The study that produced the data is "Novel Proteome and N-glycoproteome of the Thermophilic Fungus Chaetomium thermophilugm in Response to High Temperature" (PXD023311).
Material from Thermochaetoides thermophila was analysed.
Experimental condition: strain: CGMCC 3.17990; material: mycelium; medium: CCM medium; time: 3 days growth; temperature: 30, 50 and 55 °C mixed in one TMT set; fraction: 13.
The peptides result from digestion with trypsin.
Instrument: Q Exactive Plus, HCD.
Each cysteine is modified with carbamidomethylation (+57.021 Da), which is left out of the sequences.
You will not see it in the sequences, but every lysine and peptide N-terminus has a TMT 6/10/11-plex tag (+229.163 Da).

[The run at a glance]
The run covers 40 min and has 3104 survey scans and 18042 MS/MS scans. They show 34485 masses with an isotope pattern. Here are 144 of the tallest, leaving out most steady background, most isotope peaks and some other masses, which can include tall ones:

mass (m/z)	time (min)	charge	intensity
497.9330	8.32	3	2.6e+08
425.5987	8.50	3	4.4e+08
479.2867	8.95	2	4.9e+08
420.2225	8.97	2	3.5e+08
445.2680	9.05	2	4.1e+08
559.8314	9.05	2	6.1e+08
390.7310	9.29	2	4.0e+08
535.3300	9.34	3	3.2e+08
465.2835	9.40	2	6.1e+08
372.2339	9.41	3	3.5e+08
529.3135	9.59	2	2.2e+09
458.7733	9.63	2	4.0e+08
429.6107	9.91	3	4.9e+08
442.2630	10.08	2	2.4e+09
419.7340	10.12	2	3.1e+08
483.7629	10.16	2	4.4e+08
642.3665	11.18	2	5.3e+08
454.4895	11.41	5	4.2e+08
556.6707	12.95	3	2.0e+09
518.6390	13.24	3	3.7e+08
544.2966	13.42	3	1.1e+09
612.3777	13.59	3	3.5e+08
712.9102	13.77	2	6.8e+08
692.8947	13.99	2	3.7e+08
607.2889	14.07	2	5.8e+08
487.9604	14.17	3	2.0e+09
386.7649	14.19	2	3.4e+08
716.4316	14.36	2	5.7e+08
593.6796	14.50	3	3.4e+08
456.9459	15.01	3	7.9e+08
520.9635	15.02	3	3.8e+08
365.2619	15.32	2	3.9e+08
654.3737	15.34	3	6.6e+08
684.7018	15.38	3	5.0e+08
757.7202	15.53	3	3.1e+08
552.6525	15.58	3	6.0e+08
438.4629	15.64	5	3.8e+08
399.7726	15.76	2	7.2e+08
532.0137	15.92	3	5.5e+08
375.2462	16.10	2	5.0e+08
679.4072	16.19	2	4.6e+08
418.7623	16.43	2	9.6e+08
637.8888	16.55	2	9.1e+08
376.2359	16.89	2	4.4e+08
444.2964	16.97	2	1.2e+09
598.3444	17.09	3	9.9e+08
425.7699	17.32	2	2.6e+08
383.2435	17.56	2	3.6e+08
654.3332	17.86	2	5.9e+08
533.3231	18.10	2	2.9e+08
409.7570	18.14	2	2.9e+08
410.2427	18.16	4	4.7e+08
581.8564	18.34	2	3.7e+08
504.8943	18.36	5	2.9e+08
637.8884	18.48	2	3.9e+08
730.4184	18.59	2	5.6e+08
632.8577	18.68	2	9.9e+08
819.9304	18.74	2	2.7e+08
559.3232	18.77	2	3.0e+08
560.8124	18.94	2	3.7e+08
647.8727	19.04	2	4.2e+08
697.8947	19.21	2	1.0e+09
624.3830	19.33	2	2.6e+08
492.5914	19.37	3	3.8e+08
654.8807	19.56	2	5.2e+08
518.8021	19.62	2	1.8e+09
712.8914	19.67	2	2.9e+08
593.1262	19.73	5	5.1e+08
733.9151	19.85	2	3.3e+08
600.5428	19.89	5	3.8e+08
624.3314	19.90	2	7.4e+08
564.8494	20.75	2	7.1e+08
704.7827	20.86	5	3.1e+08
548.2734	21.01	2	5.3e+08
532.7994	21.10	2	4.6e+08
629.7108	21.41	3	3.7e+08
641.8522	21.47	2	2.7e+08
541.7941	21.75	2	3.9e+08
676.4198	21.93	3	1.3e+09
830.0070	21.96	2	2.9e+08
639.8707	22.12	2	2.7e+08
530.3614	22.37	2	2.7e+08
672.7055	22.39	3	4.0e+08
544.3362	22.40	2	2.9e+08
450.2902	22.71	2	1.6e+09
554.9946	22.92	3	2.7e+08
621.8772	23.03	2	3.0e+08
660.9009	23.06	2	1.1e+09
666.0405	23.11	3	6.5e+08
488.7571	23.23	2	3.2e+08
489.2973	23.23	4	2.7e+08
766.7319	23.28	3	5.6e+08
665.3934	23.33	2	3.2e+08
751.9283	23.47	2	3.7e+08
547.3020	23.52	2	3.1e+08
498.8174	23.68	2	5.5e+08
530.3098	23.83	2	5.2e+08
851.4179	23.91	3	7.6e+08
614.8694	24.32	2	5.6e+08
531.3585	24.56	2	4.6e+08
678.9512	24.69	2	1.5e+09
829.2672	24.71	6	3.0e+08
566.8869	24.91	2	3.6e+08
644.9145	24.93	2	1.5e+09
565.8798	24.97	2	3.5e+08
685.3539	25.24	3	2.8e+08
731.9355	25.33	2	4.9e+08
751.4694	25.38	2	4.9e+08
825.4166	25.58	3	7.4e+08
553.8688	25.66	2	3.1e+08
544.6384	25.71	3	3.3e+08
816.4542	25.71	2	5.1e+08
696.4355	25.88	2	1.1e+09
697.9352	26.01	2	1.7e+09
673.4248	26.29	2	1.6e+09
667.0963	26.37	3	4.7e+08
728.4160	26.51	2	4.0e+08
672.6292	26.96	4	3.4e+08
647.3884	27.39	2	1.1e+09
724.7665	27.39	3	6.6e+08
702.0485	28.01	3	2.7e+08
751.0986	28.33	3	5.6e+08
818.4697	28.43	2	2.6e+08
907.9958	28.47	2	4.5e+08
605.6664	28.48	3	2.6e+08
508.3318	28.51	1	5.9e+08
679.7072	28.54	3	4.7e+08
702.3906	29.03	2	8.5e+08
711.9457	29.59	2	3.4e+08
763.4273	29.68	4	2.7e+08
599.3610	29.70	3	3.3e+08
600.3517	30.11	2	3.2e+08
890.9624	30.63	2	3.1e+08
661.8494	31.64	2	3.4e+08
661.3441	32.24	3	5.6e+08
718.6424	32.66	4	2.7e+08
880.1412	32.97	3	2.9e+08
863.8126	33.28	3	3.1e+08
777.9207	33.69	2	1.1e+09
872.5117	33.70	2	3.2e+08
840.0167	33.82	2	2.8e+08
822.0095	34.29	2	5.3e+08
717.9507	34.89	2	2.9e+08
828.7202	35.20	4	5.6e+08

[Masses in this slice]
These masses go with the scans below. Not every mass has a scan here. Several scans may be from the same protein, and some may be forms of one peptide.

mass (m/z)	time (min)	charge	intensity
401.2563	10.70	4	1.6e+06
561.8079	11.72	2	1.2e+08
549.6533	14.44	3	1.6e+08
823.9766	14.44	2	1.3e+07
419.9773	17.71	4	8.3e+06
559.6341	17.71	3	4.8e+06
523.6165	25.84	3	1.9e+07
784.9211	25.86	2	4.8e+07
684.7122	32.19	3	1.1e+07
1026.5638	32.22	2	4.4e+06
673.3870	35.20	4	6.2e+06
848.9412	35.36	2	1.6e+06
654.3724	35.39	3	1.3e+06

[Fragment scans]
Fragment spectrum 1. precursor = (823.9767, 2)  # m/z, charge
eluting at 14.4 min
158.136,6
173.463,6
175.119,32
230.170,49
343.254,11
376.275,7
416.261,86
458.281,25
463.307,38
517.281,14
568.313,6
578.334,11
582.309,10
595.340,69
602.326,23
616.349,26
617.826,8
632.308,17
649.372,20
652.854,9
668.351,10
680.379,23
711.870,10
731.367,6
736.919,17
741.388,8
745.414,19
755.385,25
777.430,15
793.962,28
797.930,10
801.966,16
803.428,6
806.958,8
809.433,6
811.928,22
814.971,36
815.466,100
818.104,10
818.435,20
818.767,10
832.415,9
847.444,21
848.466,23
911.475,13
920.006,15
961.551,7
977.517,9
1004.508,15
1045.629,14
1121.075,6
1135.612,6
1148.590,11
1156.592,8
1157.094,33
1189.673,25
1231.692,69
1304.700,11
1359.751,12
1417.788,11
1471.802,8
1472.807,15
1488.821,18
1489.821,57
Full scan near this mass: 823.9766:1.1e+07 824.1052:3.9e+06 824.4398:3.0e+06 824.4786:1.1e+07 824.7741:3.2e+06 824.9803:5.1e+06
Call: LDKTEADQIR - very strong
Fragment matches: 175.12 -> y1; 230.17 -> intact tag; 343.25 -> b1; 416.26 -> y3; 458.28 -> b2; 595.34 -> y8^2+; 602.33 -> y5; 616.35 -> b7^2+; 652.85 -> y9^2+; 680.38 -> b8^2+; 731.37 -> y6; 736.92 -> b9^2+; 814.97 -> prec-H2O^2+; 815.47 -> prec-NH3^2+; 832.42 -> y7; 1045.63 -> b5; 1189.67 -> y8; 1231.69 -> b7; 1304.70 -> y9; 1359.75 -> b8

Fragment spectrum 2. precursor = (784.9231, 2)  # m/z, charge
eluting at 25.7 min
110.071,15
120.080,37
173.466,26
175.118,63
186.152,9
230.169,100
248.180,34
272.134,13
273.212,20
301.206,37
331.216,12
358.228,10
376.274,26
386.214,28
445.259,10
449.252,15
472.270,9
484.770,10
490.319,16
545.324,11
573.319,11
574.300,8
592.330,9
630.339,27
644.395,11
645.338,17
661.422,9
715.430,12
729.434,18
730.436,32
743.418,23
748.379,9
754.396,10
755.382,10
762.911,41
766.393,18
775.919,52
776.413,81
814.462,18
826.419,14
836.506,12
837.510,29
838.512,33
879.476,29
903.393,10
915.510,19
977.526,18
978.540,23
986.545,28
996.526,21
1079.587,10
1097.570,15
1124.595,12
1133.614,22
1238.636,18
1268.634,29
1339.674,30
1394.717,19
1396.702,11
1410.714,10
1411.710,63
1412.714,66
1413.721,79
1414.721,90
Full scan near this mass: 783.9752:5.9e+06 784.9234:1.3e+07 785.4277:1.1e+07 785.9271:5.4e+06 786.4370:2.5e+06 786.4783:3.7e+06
Call: AGNTGIATAFFNR - very strong
Fragment matches: 120.08 -> imm F; 175.12 -> y1; 230.17 -> intact tag; 272.13 -> y2-NH3; 273.21 -> a1; 301.21 -> b1; 358.23 -> b2; 472.27 -> b3; 545.32 -> a4; 573.32 -> b4; 630.34 -> b5; 715.43 -> a6; 743.42 -> b6; 755.38 -> y6; 775.92 -> prec-H2O^2+; 776.41 -> prec-NH3^2+; 814.46 -> b7; 826.42 -> y7; 915.51 -> b8; 986.55 -> b9; 996.53 -> y9; 1097.57 -> y10; 1133.61 -> b10; 1268.63 -> y12; 1394.72 -> b12

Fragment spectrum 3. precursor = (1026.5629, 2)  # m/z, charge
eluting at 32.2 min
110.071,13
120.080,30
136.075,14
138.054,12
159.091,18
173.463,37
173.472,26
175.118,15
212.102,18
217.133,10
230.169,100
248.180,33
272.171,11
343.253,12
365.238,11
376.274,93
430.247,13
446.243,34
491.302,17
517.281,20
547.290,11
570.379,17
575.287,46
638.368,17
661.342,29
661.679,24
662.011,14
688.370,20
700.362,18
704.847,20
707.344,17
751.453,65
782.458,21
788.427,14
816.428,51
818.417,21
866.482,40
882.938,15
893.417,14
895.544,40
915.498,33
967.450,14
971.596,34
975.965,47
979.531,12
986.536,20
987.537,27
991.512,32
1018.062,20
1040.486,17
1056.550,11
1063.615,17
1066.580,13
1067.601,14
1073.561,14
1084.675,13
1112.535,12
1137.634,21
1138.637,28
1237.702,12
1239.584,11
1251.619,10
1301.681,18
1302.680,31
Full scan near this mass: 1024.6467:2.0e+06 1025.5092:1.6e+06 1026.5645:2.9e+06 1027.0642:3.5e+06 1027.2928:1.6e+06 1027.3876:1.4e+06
Call: TDELQVASLN(deam)LFDK - very strong
Fragment matches: 120.08 -> imm F; 230.17 -> intact tag; 376.27 -> y1; 446.24 -> b2; 491.30 -> y2; 547.29 -> a3; 575.29 -> b3; 638.37 -> y3; 688.37 -> b4; 751.45 -> y4; 816.43 -> b5; 866.48 -> y5; 915.50 -> b6; 986.54 -> b7; 1018.06 -> prec-NH3^2+; 1056.55 -> b8-NH3; 1073.56 -> b8; 1137.63 -> y8; 1138.64 -> y8 M+1; 1301.68 -> b10

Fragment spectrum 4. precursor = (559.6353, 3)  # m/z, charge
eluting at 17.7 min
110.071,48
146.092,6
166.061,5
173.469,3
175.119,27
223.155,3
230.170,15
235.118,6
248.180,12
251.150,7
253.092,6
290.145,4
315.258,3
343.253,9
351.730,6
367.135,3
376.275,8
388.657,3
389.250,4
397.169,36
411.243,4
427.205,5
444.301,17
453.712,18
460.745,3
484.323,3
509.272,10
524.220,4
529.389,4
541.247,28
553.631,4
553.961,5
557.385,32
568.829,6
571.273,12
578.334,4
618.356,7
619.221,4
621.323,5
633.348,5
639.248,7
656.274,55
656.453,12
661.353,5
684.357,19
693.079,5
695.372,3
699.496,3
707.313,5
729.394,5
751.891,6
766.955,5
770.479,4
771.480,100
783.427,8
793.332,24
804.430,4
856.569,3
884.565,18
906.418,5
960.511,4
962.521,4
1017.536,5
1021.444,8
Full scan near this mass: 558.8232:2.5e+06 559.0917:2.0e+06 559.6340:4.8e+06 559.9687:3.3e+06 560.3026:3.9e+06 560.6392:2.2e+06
Call: LTLVDLHDNHDR - very strong
Fragment matches: 110.07 -> imm H; 175.12 -> y1; 223.16 -> internal-LH-CO; 230.17 -> intact tag; 251.15 -> internal-LH; 253.09 -> internal-HD; 290.15 -> y2; 315.26 -> a1; 343.25 -> b1; 367.14 -> internal-HDN; 388.66 -> y6-NH3^2+; 397.17 -> y6^2+; 427.21 -> y3; 444.30 -> b2; 453.71 -> y7^2+; 524.22 -> y4-NH3; 529.39 -> a3; 541.25 -> y4; 553.63 -> prec-H2O^3+; 553.96 -> prec-NH3^3+; 557.39 -> b3; 568.83 -> b8^2+; 639.25 -> y5-NH3; 656.27 -> y5; 656.45 -> b4; 751.89 -> b11^2+; 771.48 -> b5; 793.33 -> y6; 856.57 -> a6; 884.57 -> b6; 906.42 -> y7; 1021.44 -> y8

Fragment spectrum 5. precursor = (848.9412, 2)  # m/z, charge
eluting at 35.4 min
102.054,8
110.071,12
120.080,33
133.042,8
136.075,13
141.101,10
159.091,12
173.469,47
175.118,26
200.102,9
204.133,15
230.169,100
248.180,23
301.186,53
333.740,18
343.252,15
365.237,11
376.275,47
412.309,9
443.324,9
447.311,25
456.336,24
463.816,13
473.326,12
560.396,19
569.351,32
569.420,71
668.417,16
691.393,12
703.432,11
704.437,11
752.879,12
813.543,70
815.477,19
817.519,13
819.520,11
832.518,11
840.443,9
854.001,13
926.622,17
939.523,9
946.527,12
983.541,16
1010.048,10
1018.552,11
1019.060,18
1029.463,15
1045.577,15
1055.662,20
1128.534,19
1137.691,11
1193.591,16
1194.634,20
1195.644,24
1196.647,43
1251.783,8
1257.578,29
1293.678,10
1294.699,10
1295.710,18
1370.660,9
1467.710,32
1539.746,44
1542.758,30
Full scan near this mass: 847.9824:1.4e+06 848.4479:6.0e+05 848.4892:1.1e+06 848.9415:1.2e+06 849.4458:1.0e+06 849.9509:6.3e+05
Call: PIEVFMCSVVMR - very strong
Fragment matches: 102.05 -> imm E; 120.08 -> imm F; 133.04 -> imm C(cam); 175.12 -> y1; 230.17 -> intact tag; 412.31 -> a2; 569.35 -> b3; 668.42 -> b4; 815.48 -> b5; 946.53 -> b6; 1029.46 -> y8; 1128.53 -> y9; 1193.59 -> b8; 1257.58 -> y10; 1370.66 -> y11

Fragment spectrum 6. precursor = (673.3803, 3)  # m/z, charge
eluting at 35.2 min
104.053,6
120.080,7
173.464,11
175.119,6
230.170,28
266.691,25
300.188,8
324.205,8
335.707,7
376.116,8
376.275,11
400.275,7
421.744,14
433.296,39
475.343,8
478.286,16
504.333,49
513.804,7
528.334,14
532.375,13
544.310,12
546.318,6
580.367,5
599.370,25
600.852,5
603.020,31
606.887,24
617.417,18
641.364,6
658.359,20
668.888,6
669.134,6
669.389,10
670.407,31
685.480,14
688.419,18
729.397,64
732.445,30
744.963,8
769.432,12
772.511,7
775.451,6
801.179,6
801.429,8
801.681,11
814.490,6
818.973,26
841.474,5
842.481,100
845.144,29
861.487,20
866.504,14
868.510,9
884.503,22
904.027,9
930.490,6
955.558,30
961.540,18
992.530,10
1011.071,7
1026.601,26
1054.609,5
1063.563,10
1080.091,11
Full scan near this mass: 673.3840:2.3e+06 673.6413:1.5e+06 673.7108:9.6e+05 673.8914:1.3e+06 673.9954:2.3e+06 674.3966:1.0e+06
Call: unknown

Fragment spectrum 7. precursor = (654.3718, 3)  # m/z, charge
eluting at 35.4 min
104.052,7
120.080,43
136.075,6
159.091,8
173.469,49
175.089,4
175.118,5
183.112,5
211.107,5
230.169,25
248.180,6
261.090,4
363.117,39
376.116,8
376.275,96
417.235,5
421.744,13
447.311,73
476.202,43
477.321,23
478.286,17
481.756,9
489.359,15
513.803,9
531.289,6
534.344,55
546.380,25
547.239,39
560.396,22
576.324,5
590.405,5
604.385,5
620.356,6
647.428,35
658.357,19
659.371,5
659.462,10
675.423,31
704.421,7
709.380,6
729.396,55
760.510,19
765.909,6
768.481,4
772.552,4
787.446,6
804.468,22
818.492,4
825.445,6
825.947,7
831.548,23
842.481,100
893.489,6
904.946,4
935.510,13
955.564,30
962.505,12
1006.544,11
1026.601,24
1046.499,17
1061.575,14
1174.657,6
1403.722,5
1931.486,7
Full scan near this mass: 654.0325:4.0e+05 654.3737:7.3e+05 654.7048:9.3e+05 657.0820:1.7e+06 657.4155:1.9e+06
Call: AELDALLAMEDLAK - very strong
Fragment matches: 104.05 -> imm M; 230.17 -> intact tag; 261.09 -> internal-ME; 376.12 -> internal-MED; 376.28 -> y1; 447.31 -> y2; 560.40 -> y3; 658.36 -> b4; 675.42 -> y4; 729.40 -> b5; 787.45 -> y5-NH3; 804.47 -> y5; 842.48 -> b6; 935.51 -> y6; 955.56 -> b7; 1006.54 -> y7; 1026.60 -> b8

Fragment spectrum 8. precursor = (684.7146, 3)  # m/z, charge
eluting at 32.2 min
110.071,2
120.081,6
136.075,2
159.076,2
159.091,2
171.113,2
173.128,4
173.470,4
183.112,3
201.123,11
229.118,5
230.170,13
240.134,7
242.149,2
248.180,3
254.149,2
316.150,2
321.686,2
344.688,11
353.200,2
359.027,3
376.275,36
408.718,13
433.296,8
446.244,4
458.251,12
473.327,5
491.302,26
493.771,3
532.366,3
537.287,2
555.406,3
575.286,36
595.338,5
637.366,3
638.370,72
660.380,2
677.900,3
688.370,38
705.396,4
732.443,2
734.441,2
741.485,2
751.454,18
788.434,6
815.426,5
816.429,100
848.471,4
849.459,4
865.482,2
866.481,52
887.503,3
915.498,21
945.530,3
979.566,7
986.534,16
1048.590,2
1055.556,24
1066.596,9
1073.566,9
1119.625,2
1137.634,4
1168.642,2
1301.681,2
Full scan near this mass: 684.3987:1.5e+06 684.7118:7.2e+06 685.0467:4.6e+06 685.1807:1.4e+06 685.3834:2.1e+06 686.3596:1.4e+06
The same neutral mass as scan 3, in a different charge state and at about the same time. The peaks in common include scan 3's b8, b10, y1, y2, y3, y4, y5 and y8.
Call: TDELQVASLN(deam)LFDK - very strong
Fragment matches: 120.08 -> imm F; 159.08 -> internal-AS; 171.11 -> internal-VA; 173.13 -> internal-SL-CO; 183.11 -> internal-SL-H2O; 201.12 -> internal-SL; 229.12 -> internal-LN(deam); 230.17 -> intact tag; 242.15 -> internal-LQ; 316.15 -> internal-SLN(deam); 376.28 -> y1; 446.24 -> b2; 491.30 -> y2; 575.29 -> b3; 638.37 -> y3; 660.38 -> a4; 688.37 -> b4; 751.45 -> y4; 788.43 -> a5; 816.43 -> b5; 848.47 -> y5-H2O; 849.46 -> y5-NH3; 866.48 -> y5; 887.50 -> a6; 915.50 -> b6; 979.57 -> y6; 986.53 -> b7; 1048.59 -> y7-H2O; 1055.56 -> b8-H2O; 1066.60 -> y7; 1073.57 -> b8; 1119.63 -> y8-H2O; 1137.63 -> y8; 1168.64 -> b9-H2O; 1301.68 -> b10

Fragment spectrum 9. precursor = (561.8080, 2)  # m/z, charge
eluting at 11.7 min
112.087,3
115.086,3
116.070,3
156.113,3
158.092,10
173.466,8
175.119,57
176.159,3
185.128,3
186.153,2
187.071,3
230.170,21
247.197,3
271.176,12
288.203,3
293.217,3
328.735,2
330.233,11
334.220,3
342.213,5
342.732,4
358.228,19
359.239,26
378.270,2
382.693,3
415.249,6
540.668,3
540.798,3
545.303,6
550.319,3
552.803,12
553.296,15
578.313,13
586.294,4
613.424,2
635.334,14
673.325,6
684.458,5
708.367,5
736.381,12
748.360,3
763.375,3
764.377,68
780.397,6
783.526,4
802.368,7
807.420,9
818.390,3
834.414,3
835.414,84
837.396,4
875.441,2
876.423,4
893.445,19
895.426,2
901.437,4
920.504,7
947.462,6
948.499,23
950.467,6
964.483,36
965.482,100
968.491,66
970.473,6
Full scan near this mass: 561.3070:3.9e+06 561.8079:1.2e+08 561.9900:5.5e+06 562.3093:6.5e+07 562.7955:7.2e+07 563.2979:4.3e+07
Call: QGYGEAIR - very strong
Fragment matches: 112.09 -> imm R-NH3; 158.09 -> y1-NH3; 175.12 -> y1; 185.13 -> internal-AI; 187.07 -> internal-GE; 230.17 -> intact tag; 271.18 -> y2-NH3; 288.20 -> y2; 330.23 -> a1; 342.21 -> y3-NH3; 358.23 -> b1; 359.24 -> y3; 415.25 -> b2; 545.30 -> y5; 550.32 -> a3; 552.80 -> prec-H2O^2+; 553.30 -> prec-NH3^2+; 578.31 -> b3; 635.33 -> b4; 708.37 -> y6; 736.38 -> a5; 748.36 -> y7-NH3; 764.38 -> b5; 807.42 -> a6; 818.39 -> b6-NH3; 835.41 -> b6; 920.50 -> a7; 948.50 -> b7

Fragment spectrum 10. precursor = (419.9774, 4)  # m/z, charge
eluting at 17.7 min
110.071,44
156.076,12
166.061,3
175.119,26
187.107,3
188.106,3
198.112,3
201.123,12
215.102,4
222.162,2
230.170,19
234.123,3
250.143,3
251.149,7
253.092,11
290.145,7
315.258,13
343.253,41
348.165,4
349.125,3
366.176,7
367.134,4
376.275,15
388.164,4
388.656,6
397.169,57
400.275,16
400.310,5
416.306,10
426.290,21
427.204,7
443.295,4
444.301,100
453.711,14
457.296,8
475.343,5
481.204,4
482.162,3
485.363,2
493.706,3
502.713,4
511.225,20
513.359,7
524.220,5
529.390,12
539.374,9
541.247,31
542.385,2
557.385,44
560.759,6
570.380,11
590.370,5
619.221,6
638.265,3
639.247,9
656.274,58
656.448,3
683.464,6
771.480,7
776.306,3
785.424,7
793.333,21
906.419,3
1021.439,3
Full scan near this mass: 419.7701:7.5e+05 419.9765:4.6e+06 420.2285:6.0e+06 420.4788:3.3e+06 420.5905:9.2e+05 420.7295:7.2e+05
The same neutral mass as scan 4, at another charge and at about the same time. Recurring here: scan 4's y3, y4, y5, y6, y6^2+, y7, y7^2+ and y8.
Call: LTLVDLHDNHDR - very strong
Fragment matches: 110.07 -> imm H; 175.12 -> y1; 187.11 -> internal-VD-CO; 215.10 -> internal-VD; 230.17 -> intact tag; 251.15 -> internal-LH; 253.09 -> internal-HD; 290.15 -> y2; 315.26 -> a1; 343.25 -> b1; 366.18 -> internal-DLH; 367.13 -> internal-HDN; 388.16 -> y6-H2O^2+; 388.66 -> y6-NH3^2+; 397.17 -> y6^2+; 416.31 -> a2; 426.29 -> b2-H2O; 427.20 -> y3; 444.30 -> b2; 453.71 -> y7^2+; 481.20 -> internal-DLHD; 482.16 -> internal-DNHD; 502.71 -> y8-NH3^2+; 511.23 -> y8^2+; 524.22 -> y4-NH3; 529.39 -> a3; 539.37 -> b3-H2O; 541.25 -> y4; 557.39 -> b3; 560.76 -> y9^2+; 638.27 -> y5-H2O; 639.25 -> y5-NH3; 656.27 -> y5; 656.45 -> b4; 771.48 -> b5; 776.31 -> y6-NH3; 793.33 -> y6; 906.42 -> y7; 1021.44 -> y8

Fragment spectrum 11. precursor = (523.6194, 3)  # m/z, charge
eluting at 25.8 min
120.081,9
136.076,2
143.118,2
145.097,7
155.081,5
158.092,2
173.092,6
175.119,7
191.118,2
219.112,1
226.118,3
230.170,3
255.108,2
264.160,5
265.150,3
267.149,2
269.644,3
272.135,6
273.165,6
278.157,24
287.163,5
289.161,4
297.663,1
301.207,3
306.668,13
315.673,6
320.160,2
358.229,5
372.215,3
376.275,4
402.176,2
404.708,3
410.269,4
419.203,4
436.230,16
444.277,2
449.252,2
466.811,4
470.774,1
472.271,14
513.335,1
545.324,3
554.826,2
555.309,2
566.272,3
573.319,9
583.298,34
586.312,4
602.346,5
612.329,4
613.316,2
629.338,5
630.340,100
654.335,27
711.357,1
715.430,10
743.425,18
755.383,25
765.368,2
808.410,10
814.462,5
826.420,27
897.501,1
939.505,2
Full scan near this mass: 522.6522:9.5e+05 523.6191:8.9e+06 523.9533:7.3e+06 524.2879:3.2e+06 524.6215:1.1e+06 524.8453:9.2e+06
Same neutral mass as scan 2, at another charge and at about the same time. The peaks in common include that scan's b3, b4, b5, b6, b7, y1, y6 and y7.
Call: AGNTGIATAFFNR - strong
Fragment matches: 120.08 -> imm F; 145.10 -> internal-AT-CO; 155.08 -> internal-AT-H2O; 158.09 -> y1-NH3; 173.09 -> internal-AT; 175.12 -> y1; 191.12 -> internal-AF-CO; 219.11 -> internal-AF; 230.17 -> intact tag; 272.14 -> y2-NH3; 289.16 -> y2; 301.21 -> b1; 320.16 -> internal-TAF; 358.23 -> b2; 404.71 -> y7-H2O^2+; 419.20 -> y3-NH3; 436.23 -> y3; 444.28 -> a3; 472.27 -> b3; 545.32 -> a4; 555.31 -> b4-H2O; 566.27 -> y4-NH3; 573.32 -> b4; 583.30 -> y4; 602.35 -> a5; 612.33 -> b5-H2O; 613.32 -> b5-NH3; 630.34 -> b5; 654.34 -> y5; 715.43 -> a6; 743.43 -> b6; 755.38 -> y6; 808.41 -> y7-H2O; 814.46 -> b7; 826.42 -> y7; 897.50 -> b8-H2O; 939.51 -> y8

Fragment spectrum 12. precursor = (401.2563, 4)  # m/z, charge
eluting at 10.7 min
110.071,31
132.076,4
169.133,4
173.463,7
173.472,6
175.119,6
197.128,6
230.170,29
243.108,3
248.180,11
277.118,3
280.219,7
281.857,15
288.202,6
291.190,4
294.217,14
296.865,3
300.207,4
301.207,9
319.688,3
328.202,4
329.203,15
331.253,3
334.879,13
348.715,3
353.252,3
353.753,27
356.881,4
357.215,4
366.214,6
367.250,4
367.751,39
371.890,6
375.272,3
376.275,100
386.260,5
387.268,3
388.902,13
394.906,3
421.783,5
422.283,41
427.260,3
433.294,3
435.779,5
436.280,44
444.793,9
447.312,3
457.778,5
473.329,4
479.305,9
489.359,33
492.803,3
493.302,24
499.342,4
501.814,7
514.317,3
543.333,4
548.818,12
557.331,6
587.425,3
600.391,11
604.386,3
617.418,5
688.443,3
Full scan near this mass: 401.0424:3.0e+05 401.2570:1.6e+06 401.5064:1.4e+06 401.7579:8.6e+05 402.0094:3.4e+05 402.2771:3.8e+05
Call: KFHNQIK - very strong
Fragment matches: 110.07 -> imm H; 230.17 -> intact tag; 243.11 -> internal-NQ; 291.19 -> b3^3+; 294.22 -> b1^2+; 329.20 -> b4^3+; 367.75 -> b2^2+; 371.89 -> b5^3+; 376.28 -> y1; 436.28 -> b3^2+; 489.36 -> y2; 493.30 -> b4^2+; 548.82 -> b5-NH3^2+; 557.33 -> b5^2+; 587.43 -> b1; 600.39 -> y3-NH3; 617.42 -> y3

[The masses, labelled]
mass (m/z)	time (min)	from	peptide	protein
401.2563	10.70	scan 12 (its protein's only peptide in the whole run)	KFHNQIK	Ras-like protein (G0SDF9) (rests on one peptide)
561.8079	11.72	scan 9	QGYGEAIR	Small COPII coat GTPase SAR1 (G0S5B2)
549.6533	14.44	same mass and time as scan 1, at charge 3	LDKTEADQIR	Iron-sulfur cluster biogenesis chaperone, mitochondrial (G0S5V3)
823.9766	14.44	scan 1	LDKTEADQIR	Iron-sulfur cluster biogenesis chaperone, mitochondrial (G0S5V3)
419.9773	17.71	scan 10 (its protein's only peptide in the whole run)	LTLVDLHDNHDR	Phosphotransferase (G0SCG9) (rests on one peptide)
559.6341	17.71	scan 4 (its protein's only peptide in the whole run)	LTLVDLHDNHDR	Phosphotransferase (G0SCG9) (rests on one peptide)
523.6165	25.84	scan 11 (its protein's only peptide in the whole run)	AGNTGIATAFFNR	ATP-dependent RNA helicase DED1 (G0SG53) (rests on one peptide)
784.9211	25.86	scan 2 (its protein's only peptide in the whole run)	AGNTGIATAFFNR	ATP-dependent RNA helicase DED1 (G0SG53) (rests on one peptide)
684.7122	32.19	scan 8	TDELQVASLN(deam)LFDK	Iron-sulfur cluster biogenesis chaperone, mitochondrial (G0S5V3)
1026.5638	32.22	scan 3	TDELQVASLN(deam)LFDK	Iron-sulfur cluster biogenesis chaperone, mitochondrial (G0S5V3)
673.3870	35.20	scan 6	unassigned	-
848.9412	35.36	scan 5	PIEVFMCSVVMR	Small COPII coat GTPase SAR1 (G0S5B2)
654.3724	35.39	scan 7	AELDALLAMEDLAK	Small COPII coat GTPase SAR1 (G0S5B2)

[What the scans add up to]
- Scans 1, 3 and 8: 2 peptides of Iron-sulfur cluster biogenesis chaperone, mitochondrial (CTHT_0033740, G0S5V3, Chaetomium thermophilum). These scans cover residues 591-600 and 629-642 of its 663 residues.
- Scans 5, 7 and 9: 3 peptides of Small COPII coat GTPase SAR1 (CTHT_0024190, G0S5B2, Chaetomium thermophilum). These scans cover residues 108-121 and 164-183 of its 852 residues.